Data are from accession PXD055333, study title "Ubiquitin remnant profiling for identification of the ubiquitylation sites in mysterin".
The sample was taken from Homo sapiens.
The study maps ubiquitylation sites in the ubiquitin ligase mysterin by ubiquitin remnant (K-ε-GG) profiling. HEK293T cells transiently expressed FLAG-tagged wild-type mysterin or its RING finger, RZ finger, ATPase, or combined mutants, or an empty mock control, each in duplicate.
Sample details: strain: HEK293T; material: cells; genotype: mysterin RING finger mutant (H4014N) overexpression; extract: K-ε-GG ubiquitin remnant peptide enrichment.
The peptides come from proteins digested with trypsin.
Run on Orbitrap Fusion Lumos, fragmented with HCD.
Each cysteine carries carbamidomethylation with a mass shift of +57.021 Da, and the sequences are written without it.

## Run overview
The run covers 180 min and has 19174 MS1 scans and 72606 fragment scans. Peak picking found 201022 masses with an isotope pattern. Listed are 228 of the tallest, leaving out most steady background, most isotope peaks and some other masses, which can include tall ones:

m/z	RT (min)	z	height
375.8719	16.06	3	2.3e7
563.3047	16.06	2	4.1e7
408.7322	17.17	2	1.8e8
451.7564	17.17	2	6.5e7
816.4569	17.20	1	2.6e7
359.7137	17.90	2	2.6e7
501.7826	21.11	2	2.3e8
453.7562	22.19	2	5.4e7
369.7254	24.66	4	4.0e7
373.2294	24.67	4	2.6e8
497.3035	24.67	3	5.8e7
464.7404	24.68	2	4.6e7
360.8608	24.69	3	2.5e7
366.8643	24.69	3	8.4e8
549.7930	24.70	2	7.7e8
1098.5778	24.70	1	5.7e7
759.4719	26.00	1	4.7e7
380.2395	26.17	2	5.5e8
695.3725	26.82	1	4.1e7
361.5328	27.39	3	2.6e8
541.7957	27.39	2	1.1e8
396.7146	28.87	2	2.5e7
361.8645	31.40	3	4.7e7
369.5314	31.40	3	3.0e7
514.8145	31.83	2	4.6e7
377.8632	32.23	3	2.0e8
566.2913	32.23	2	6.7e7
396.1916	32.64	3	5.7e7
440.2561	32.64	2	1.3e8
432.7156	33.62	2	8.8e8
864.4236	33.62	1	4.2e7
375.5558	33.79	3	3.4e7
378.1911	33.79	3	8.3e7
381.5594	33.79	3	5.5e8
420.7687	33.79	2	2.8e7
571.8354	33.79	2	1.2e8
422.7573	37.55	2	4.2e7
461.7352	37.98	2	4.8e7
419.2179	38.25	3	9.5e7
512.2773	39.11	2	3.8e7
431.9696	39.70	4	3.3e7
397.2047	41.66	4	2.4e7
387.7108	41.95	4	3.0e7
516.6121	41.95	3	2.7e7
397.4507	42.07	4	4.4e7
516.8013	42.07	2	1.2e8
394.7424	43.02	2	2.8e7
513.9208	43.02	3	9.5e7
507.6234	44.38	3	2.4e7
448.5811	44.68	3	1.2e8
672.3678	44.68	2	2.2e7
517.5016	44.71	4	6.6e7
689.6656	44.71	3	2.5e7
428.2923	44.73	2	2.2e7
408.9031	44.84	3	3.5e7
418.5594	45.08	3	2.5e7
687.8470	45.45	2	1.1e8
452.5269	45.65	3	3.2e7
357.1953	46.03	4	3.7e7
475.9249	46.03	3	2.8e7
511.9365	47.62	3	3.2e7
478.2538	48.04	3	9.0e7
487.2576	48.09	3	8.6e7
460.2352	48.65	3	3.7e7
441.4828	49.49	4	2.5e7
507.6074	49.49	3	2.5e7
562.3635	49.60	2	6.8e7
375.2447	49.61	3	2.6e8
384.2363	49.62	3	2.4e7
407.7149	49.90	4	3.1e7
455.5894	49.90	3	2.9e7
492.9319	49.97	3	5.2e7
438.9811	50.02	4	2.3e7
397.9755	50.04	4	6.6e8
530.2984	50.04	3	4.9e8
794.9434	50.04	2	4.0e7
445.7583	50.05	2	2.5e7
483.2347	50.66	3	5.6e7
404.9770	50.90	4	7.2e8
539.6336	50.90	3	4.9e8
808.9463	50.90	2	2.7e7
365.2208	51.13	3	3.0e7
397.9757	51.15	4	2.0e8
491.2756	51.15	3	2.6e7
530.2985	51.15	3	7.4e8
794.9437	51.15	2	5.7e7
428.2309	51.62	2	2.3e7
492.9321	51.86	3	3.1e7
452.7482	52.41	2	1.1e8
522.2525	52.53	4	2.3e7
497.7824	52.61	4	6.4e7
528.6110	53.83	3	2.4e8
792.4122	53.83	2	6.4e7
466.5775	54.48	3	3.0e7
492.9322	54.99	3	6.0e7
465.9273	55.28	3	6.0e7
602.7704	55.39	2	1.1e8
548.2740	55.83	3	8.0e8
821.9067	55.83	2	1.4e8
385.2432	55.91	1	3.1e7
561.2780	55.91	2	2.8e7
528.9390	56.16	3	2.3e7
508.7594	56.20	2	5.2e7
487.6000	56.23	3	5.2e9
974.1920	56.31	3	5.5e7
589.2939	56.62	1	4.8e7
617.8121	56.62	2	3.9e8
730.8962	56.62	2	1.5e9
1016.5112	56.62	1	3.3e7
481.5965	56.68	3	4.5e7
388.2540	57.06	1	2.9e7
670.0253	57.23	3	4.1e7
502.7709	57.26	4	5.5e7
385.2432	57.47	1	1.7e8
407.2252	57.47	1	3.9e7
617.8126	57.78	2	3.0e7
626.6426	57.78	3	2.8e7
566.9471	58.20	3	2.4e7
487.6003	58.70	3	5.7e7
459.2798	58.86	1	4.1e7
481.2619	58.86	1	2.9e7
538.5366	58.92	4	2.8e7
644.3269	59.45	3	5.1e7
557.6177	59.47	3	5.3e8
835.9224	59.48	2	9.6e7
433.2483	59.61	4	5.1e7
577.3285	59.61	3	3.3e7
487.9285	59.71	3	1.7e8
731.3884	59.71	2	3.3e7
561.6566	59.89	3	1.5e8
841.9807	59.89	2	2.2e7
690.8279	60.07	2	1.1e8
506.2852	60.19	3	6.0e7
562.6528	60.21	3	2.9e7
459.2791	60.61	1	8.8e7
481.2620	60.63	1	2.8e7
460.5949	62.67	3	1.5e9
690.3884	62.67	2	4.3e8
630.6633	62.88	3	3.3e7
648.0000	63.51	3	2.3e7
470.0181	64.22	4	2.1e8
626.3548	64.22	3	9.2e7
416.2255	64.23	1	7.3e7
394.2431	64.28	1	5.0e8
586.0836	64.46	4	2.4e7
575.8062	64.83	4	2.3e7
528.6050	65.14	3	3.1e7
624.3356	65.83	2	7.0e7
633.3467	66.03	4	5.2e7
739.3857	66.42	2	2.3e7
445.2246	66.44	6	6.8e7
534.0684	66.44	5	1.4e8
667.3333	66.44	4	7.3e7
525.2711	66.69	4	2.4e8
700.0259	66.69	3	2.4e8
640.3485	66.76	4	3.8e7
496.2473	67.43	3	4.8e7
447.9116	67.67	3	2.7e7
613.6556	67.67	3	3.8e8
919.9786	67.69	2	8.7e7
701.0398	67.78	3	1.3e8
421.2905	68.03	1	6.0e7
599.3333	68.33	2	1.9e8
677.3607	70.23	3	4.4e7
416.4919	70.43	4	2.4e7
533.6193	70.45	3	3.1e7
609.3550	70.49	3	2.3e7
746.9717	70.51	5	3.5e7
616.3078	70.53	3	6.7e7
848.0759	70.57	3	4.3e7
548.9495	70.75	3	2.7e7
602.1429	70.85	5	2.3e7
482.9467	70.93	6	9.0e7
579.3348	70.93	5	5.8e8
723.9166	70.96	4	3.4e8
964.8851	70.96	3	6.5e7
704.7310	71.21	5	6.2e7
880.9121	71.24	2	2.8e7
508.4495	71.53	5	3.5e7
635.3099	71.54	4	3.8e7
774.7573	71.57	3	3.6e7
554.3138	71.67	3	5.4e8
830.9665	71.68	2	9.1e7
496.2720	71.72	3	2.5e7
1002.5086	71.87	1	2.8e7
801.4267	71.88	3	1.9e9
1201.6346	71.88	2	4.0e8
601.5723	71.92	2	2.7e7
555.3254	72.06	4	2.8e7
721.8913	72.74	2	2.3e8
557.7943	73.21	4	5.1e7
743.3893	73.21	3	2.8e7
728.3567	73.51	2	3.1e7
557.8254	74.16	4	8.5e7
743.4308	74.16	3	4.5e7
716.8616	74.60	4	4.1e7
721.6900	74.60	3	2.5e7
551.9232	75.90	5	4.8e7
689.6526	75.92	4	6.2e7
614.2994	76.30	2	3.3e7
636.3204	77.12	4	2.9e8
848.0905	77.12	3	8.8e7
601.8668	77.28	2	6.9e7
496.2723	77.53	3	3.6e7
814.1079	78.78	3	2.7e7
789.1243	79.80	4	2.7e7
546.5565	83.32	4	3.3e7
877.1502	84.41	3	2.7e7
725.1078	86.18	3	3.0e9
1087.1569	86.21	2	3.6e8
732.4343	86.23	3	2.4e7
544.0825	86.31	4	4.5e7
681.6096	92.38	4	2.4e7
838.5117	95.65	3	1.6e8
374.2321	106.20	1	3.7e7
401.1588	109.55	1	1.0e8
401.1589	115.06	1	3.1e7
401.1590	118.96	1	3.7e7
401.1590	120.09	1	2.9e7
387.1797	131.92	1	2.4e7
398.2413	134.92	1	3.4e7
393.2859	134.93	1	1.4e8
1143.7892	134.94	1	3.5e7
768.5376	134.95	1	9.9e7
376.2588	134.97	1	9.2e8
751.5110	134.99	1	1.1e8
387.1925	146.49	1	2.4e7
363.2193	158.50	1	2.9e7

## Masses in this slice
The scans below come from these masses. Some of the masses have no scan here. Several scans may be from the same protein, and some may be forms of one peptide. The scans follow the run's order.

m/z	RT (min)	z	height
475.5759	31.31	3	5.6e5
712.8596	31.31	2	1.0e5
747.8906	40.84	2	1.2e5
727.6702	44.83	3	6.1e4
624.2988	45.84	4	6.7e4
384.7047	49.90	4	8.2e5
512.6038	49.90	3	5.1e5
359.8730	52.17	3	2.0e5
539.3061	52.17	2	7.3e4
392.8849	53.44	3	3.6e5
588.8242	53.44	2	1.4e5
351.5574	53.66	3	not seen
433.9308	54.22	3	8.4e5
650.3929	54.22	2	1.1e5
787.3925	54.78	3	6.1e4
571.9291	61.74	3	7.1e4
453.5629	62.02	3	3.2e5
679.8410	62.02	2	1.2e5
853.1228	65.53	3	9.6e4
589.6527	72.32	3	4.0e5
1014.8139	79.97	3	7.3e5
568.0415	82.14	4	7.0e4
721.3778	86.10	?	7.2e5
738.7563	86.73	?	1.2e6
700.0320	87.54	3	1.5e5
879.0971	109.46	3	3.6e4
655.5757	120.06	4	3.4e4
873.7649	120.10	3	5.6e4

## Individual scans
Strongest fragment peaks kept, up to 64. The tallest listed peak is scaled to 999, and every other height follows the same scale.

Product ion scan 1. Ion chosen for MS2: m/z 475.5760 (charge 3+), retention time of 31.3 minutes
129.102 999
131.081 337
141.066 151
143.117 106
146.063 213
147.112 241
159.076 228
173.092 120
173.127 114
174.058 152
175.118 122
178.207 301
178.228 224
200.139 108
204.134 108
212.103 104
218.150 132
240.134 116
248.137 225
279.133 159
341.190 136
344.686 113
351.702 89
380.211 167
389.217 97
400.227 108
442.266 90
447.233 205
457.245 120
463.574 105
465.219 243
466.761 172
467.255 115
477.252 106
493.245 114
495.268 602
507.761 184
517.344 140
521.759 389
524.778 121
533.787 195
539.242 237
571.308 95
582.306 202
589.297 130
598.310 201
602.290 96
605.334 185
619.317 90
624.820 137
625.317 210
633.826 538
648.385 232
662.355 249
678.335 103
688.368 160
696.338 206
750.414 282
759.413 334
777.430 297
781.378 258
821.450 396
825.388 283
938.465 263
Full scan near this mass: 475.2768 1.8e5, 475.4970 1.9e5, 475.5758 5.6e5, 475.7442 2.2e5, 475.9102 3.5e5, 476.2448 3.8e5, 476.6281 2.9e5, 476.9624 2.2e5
Hits:
* GTAEKLENSPGHGK (prob. 99%)
Source protein: Angiomotin-like protein 1 (AMOTL1, Q8IY63)
Marked peaks: 129.10 = y1-H2O+; 131.08 = a2+; 141.07 = b2-H2O+; 147.11 = y1+; 159.08 = b2+; 204.13 = y2+; 212.10 = b3-H2O+; 248.14 = y5++; 341.19 = y3+; 442.27 = int AEKL; 495.27 = y5+; 524.78 = y10-H2O++; 533.79 = y10++; 582.31 = y6+; 589.30 = y11-H2O++; 598.31 = y11++; 602.29 = b12-H2O++; 624.82 = y12-H2O++; 625.32 = y12-NH3++; 633.83 = y12++; 678.34 = y7-H2O+; 696.34 = y7+; 825.39 = y8+; 938.47 = y9+

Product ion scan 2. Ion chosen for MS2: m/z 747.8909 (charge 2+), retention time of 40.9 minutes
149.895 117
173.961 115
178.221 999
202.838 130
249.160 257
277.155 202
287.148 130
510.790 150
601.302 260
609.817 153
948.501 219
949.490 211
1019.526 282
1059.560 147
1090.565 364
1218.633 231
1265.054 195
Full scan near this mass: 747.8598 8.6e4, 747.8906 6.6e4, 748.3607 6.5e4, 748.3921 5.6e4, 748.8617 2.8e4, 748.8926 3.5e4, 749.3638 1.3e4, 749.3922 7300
Hits:
* YIQAACK[+114.0429]TGQIK (prob. 50%)
* YIQAACKTGQIK[+114.0429] (prob. 40%)
The site of the modification is ambiguous.
Source protein: Clathrin heavy chain 1 (CLTC, Q00610) (or a close relative)
Marked peaks (best match): 249.16 = a2+; 277.16 = b2+; 601.30 = y10-NH3++; 609.82 = y10++; 948.50 = y7+; 1019.53 = y8+; 1090.57 = y9+; 1218.63 = y10+

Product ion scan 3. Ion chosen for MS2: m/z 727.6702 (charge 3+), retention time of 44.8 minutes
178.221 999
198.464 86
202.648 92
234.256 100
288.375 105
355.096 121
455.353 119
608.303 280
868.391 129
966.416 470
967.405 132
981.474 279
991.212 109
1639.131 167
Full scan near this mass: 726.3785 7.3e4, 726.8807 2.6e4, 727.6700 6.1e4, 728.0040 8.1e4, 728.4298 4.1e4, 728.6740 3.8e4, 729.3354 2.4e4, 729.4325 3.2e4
Hits:
* YCEK[+114.0429]RDPHLACVAYER (prob. 60%)
* something else (prob. 40%)
Source protein: Clathrin heavy chain 1 (CLTC, Q00610) (or a close relative), if the peptide is right
Marked peaks: 608.30 = y10++; 868.39 = y7+; 966.42 = b6+; 981.47 = y8+

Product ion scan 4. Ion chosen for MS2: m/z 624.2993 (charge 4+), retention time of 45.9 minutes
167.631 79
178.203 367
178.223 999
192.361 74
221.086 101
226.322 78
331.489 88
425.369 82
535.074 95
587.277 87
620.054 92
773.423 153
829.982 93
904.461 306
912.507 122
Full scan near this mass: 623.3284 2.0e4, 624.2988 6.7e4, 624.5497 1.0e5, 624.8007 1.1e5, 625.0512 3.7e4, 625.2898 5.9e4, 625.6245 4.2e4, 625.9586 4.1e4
Hits:
* QEPQGQEHQVDNTVMEK[+114.0429]QVR (prob. 60%)
* something else (prob. 40%)
Source protein: Angiomotin-like protein 1 (AMOTL1, Q8IY63), if the peptide is right
Marked peaks: 620.05 = precursor-NH3++++; 773.42 = y5+; 904.46 = y6+

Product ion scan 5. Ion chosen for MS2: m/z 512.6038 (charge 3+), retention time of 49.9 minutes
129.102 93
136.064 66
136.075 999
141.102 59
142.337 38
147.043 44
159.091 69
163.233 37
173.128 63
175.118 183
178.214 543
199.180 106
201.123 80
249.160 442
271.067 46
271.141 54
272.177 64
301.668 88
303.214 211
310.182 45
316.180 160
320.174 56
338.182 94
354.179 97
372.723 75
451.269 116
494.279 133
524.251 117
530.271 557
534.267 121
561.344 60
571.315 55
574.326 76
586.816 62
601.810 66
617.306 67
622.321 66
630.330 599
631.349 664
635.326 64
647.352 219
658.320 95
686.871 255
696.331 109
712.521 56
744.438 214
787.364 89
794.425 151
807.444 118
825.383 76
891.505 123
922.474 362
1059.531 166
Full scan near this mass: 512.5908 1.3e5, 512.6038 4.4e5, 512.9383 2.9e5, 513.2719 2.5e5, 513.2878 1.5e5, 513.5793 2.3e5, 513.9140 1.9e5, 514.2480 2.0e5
Hits:
* YLSLHDNK[+114.0429]YIR (prob. 99%)
Source protein: WD repeat-containing protein 82 (WDR82, Q6UXN9)
Marked peaks: 136.08 = imm(Y); 173.13 = int LS-CO; 175.12 = y1+; 201.12 = int LS; 249.16 = a2+; 320.17 = int SLH-H2O; 338.18 = int SLH; 451.27 = y3+; 530.27 = y7++; 534.27 = b8-H2O++; 586.82 = y8++; 630.33 = y9++; 686.87 = y10++; 807.44 = y5+; 825.38 = b7-H2O+; 922.47 = y6+; 1059.53 = y7+

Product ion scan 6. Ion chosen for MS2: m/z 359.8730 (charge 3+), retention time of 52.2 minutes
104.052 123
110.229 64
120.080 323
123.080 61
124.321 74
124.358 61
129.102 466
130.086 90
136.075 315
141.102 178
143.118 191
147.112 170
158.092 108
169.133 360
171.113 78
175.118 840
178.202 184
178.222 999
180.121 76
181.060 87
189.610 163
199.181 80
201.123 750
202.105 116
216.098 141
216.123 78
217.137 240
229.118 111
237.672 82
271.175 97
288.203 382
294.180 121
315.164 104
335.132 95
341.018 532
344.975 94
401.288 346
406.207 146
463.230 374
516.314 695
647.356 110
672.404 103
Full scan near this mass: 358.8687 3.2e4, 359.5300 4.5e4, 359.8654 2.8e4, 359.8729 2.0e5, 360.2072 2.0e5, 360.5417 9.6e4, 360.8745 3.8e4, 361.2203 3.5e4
Hits:
* K[+114.0429]YGVDLIR (prob. 95%)
Source protein: WD repeat-containing protein 82 (WDR82, Q6UXN9)
Marked peaks: 136.08 = imm(Y); 158.09 = y1-NH3+; 175.12 = y1+; 271.18 = y2-NH3+; 288.20 = y2+; 401.29 = y3+; 406.21 = b2+; 463.23 = b3+; 516.31 = y4+; 672.40 = y6+

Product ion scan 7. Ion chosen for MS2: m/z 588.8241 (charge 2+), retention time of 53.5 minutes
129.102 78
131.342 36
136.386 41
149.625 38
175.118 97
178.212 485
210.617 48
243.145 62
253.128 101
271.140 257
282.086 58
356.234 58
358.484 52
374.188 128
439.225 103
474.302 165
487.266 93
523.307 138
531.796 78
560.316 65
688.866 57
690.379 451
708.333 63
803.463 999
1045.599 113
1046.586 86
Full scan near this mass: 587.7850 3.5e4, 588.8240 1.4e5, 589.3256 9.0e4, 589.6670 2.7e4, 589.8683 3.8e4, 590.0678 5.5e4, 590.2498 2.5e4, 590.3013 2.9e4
Hits:
* MK[+114.0429]LTDSVLR (prob. 99%)
Source protein: WD repeat-containing protein 82 (WDR82, Q6UXN9)
Marked peaks: 175.12 = y1+; 374.19 = b2+; 474.30 = y4+; 487.27 = b3+; 523.31 = y8++; 690.38 = y6+; 803.46 = y7+; 1045.60 = y8+

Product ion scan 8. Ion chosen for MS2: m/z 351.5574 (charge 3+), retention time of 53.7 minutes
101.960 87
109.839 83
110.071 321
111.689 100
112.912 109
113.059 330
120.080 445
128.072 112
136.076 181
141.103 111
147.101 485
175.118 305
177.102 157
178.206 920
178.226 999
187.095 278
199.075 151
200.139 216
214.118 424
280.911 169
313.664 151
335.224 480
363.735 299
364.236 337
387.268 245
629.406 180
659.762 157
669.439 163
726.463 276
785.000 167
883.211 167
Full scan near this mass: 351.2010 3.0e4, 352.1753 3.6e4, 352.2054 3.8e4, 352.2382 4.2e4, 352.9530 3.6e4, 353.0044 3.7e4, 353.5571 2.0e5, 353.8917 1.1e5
Hits:
* VNIPK[+114.0429]VLR (prob. 99%)
Source protein: Clathrin heavy chain 1 (CLTC, Q00610) (or a close relative)
Marked peaks: 175.12 = y1+; 214.12 = b2+; 363.74 = y5++; 387.27 = y3+; 629.41 = y4+; 726.46 = y5+

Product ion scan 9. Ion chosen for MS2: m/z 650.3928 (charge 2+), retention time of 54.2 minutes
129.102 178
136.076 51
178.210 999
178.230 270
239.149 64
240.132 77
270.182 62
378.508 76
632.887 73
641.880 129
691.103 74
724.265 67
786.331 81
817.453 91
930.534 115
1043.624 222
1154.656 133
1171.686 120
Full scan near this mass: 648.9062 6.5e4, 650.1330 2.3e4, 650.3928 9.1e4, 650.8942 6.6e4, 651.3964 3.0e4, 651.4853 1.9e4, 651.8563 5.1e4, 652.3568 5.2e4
Hits:
* KQLLEK[+114.0429]WLK (prob. 95%)
* KQLLEKWLK[+114.0429] (prob. 5%)
The site of the modification is ambiguous.
Source protein: Clathrin heavy chain 1 (CLTC, Q00610) (or a close relative)
Marked peaks (best match): 129.10 = y1-H2O+; 239.15 = b2-H2O+; 240.13 = b2-NH3+; 641.88 = precursor-NH3++; 817.45 = y5+; 930.53 = y6+; 1043.62 = y7+; 1154.66 = y8-NH3+; 1171.69 = y8+

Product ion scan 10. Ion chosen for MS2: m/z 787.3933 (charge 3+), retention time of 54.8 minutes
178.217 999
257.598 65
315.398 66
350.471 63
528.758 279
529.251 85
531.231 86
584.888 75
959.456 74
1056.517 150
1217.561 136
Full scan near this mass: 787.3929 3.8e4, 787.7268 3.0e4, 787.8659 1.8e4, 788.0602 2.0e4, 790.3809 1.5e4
Hits:
* FTPVASK[+114.0429]FSPGAPGGSGSQPNQK (prob. 60%)
* something else (prob. 40%)
Source protein: Zyxin (ZYX, Q15942), if the peptide is right
Marked peaks: 528.76 = y11++; 959.46 = y10+; 1056.52 = y11+

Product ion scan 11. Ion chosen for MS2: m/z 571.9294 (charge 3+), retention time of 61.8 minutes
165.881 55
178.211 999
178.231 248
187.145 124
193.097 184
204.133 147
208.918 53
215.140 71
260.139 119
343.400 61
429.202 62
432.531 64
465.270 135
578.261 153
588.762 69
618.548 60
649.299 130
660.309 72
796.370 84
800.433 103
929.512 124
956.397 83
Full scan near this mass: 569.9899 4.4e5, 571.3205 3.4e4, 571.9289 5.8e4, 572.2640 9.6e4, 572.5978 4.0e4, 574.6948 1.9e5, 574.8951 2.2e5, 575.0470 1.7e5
Hits:
* TWK[+114.0429]EVCFACVDGK (prob. 90%)
Source protein: Clathrin heavy chain 1 (CLTC, Q00610)
Marked peaks: 204.13 = y2+; 260.14 = a2+; 578.26 = y5+; 649.30 = y6+; 796.37 = y7+; 956.40 = y8+

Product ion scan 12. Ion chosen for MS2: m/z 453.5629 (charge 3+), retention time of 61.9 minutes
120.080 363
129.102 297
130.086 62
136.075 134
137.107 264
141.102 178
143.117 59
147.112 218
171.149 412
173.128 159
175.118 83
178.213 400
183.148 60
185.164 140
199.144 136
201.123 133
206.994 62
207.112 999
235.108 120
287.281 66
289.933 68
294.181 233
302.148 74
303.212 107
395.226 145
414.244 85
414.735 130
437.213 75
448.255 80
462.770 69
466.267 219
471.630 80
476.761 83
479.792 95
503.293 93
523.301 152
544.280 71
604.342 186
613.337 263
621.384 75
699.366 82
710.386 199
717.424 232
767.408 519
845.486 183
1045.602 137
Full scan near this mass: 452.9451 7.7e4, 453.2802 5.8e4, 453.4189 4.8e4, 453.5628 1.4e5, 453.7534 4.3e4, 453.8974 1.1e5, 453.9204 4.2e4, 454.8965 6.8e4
Hits:
* SFDK[+114.0429]GPFATFK (prob. 99%)
Source protein: WD repeat-containing protein 82 (WDR82, Q6UXN9)
Marked peaks: 120.08 = imm(F); 129.10 = y1-H2O+; 130.09 = y1-NH3+; 147.11 = y1+; 207.11 = a2+; 235.11 = b2+; 294.18 = y2+; 302.15 = int GPF; 395.23 = y3+; 448.26 = y4-H2O+; 466.27 = y4+; 613.34 = y5+; 710.39 = y6+; 767.41 = y7+
Likely also present: VVISLQLTAEKR (3+), giving 175.12 = y1+; 199.14 = b2+; 303.21 = y2+; 503.29 = y4+; 604.34 = y5+; 717.42 = y6+; 845.49 = y7+; 1045.60 = y9+

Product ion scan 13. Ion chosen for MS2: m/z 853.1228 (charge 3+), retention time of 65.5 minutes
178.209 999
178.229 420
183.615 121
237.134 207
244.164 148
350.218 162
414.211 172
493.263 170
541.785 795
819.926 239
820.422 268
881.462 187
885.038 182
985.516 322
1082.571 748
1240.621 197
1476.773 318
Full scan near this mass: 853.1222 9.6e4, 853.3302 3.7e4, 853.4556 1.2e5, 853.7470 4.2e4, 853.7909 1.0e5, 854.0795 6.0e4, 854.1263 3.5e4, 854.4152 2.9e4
Hits:
* GQAGGK[+114.0429]LHIIEVGTPPTGNQPFPK (prob. 60%)
* something else (prob. 40%)
Source protein: Clathrin heavy chain 1 (CLTC, Q00610), if the peptide is right
Marked peaks: 244.16 = y2+; 493.26 = y9++; 541.79 = y10++; 985.52 = y9+; 1082.57 = y10+; 1240.62 = y12+

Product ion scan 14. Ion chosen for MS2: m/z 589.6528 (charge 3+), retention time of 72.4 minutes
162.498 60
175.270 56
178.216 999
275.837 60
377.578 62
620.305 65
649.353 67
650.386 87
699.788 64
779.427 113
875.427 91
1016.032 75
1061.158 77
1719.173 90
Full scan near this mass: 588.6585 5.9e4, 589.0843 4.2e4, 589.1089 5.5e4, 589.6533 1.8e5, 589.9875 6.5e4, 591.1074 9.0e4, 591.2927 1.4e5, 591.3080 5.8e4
Hits:
* NNLQK[+114.0429]YIEIYVQK (prob. 90%)
Source protein: Clathrin heavy chain 1 (CLTC, Q00610)
Marked peaks: 649.35 = y9++; 650.39 = y5+; 779.43 = y6+; 875.43 = b6+

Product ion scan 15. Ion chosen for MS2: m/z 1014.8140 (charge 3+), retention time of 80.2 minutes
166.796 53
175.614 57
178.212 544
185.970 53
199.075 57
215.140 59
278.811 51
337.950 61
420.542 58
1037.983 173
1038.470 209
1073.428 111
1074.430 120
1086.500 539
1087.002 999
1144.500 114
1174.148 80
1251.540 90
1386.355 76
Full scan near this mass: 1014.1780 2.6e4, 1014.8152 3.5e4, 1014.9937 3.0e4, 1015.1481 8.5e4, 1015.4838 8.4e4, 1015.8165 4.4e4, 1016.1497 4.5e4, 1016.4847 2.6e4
Hits: no confident match

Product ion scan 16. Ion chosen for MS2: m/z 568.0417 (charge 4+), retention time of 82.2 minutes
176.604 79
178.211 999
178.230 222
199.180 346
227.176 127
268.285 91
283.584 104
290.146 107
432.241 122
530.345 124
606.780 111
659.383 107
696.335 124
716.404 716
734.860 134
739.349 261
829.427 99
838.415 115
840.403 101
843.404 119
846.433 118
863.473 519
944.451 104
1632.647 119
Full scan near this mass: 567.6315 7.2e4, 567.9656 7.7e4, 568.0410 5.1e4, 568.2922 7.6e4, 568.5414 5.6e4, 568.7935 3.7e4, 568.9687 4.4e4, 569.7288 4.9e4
Hits:
* LIDAFK[+114.0429]GVVMHTFGGYANSK (prob. 90%)
Source protein: WD repeat-containing protein 82 (WDR82, Q6UXN9)
Marked peaks: 199.18 = a2+; 227.18 = b2+; 606.78 = y11++; 696.34 = y7+; 843.40 = y8+; 944.45 = y9+

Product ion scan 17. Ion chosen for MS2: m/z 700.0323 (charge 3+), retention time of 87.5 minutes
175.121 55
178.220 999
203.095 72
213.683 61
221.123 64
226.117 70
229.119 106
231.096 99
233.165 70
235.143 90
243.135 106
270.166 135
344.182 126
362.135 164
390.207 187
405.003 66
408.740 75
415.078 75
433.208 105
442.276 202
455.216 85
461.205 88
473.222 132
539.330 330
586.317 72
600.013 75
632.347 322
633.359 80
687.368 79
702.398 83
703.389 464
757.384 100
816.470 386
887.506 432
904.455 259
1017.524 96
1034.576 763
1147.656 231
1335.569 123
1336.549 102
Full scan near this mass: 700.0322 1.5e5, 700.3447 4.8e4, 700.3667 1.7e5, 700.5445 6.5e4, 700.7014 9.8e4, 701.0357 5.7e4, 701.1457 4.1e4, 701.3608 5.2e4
Hits:
* ESYVETELIFALAK[+114.0429]TNR (prob. 99%)
Source protein: Clathrin heavy chain 1 (CLTC, Q00610)
Marked peaks: 175.12 = y1+; 229.12 = int VE; 231.10 = int ET; 243.14 = int EL; 344.18 = int TEL; 362.14 = b3-H2O+; 390.21 = y3+; 408.74 = y6++; 461.21 = b4-H2O+; 473.22 = int ETEL; 632.35 = y4+; 703.39 = y5+; 816.47 = y6+; 887.51 = y7+; 1034.58 = y8+; 1147.66 = y9+

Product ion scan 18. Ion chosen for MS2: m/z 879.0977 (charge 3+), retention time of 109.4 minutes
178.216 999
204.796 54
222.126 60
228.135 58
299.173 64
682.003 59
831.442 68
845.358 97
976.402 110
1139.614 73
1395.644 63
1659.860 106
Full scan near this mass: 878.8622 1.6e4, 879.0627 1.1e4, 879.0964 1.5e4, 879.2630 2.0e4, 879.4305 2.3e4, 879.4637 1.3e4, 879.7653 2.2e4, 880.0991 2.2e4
Hits:
* HNIM[+15.9949]DFAMPYFIQVMKEYLTK (prob. 55%)
* something else (prob. 45%)
Source protein: Clathrin heavy chain 1 (CLTC, Q00610), if the peptide is right
Marked peaks: 845.36 = b7+; 976.40 = b8+; 1139.61 = y9+; 1659.86 = y13+

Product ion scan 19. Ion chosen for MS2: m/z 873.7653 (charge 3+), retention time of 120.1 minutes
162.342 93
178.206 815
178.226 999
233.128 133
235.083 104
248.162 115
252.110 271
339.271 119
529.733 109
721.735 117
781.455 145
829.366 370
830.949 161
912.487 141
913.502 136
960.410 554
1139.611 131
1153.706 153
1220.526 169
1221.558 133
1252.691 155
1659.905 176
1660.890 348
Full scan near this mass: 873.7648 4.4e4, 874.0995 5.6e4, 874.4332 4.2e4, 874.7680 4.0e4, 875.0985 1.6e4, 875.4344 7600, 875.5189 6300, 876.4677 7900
Hits:
* HNIMDFAMPYFIQVMKEYLTK (prob. 90%)
Source protein: Clathrin heavy chain 1 (CLTC, Q00610)
Marked peaks: 235.08 = b2-NH3+; 248.16 = y2+; 252.11 = b2+; 781.46 = y6+; 829.37 = b7+; 912.49 = y7+; 960.41 = b8+; 1139.61 = y9+; 1220.53 = b10+; 1252.69 = y10+; 1659.91 = y13+

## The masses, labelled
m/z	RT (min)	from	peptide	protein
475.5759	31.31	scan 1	GTAEKLENSPGHGK	AMOTL1
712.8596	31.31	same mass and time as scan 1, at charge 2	GTAEKLENSPGHGK	AMOTL1
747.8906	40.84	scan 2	YIQAACK[+114.0429]TGQIK (site uncertain)	CLTC (or a close relative)
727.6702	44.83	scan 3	YCEK[+114.0429]RDPHLACVAYER (uncertain)	CLTC (or a close relative), if the peptide is right
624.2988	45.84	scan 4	QEPQGQEHQVDNTVMEK[+114.0429]QVR (uncertain)	AMOTL1, if the peptide is right
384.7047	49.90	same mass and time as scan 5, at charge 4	YLSLHDNK[+114.0429]YIR	WDR82
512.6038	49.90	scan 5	YLSLHDNK[+114.0429]YIR	WDR82
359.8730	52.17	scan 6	K[+114.0429]YGVDLIR	WDR82
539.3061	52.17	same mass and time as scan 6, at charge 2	K[+114.0429]YGVDLIR	WDR82
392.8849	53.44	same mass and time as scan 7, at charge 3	MK[+114.0429]LTDSVLR	WDR82
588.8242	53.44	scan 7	MK[+114.0429]LTDSVLR	WDR82
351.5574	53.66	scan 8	VNIPK[+114.0429]VLR	CLTC (or a close relative)
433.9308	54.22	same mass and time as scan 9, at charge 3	KQLLEK[+114.0429]WLK (site uncertain)	CLTC (or a close relative)
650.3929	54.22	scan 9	KQLLEK[+114.0429]WLK (site uncertain)	CLTC (or a close relative)
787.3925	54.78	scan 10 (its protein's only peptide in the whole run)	FTPVASK[+114.0429]FSPGAPGGSGSQPNQK (uncertain)	ZYX, if the peptide is right (rests on one peptide)
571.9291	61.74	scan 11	TWK[+114.0429]EVCFACVDGK	CLTC
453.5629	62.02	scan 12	SFDK[+114.0429]GPFATFK	WDR82
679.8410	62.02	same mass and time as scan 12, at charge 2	SFDK[+114.0429]GPFATFK	WDR82
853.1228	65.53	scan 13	GQAGGK[+114.0429]LHIIEVGTPPTGNQPFPK (uncertain)	CLTC, if the peptide is right
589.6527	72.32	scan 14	NNLQK[+114.0429]YIEIYVQK	CLTC
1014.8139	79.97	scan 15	unknown	-
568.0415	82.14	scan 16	LIDAFK[+114.0429]GVVMHTFGGYANSK	WDR82
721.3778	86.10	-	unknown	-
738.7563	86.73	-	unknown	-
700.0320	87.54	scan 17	ESYVETELIFALAK[+114.0429]TNR	CLTC
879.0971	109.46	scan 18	HNIM[+15.9949]DFAMPYFIQVMKEYLTK (uncertain)	CLTC, if the peptide is right
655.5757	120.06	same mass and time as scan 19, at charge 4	HNIMDFAMPYFIQVMKEYLTK	CLTC
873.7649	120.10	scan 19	HNIMDFAMPYFIQVMKEYLTK	CLTC

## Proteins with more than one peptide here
- Scans 2, 8, 9, 11, 14, 17 and 19: 7 peptides of Clathrin heavy chain 1 (CLTC, Q00610). These scans cover residues 445-453, 731-742, 794-806, 1166-1182, 1252-1264, 1343-1350 and 1589-1609 of its 1675 residues. 3 of the peptides could also come from a close relative. Scans 3, 13 and 18 may belong here too.
- Scans 5, 6, 7, 12 and 16: 5 peptides of WD repeat-containing protein 82 (WDR82, Q6UXN9). These scans cover residues 1-9, 63-70, 91-101, 178-188 and 220-239 of its 313 residues.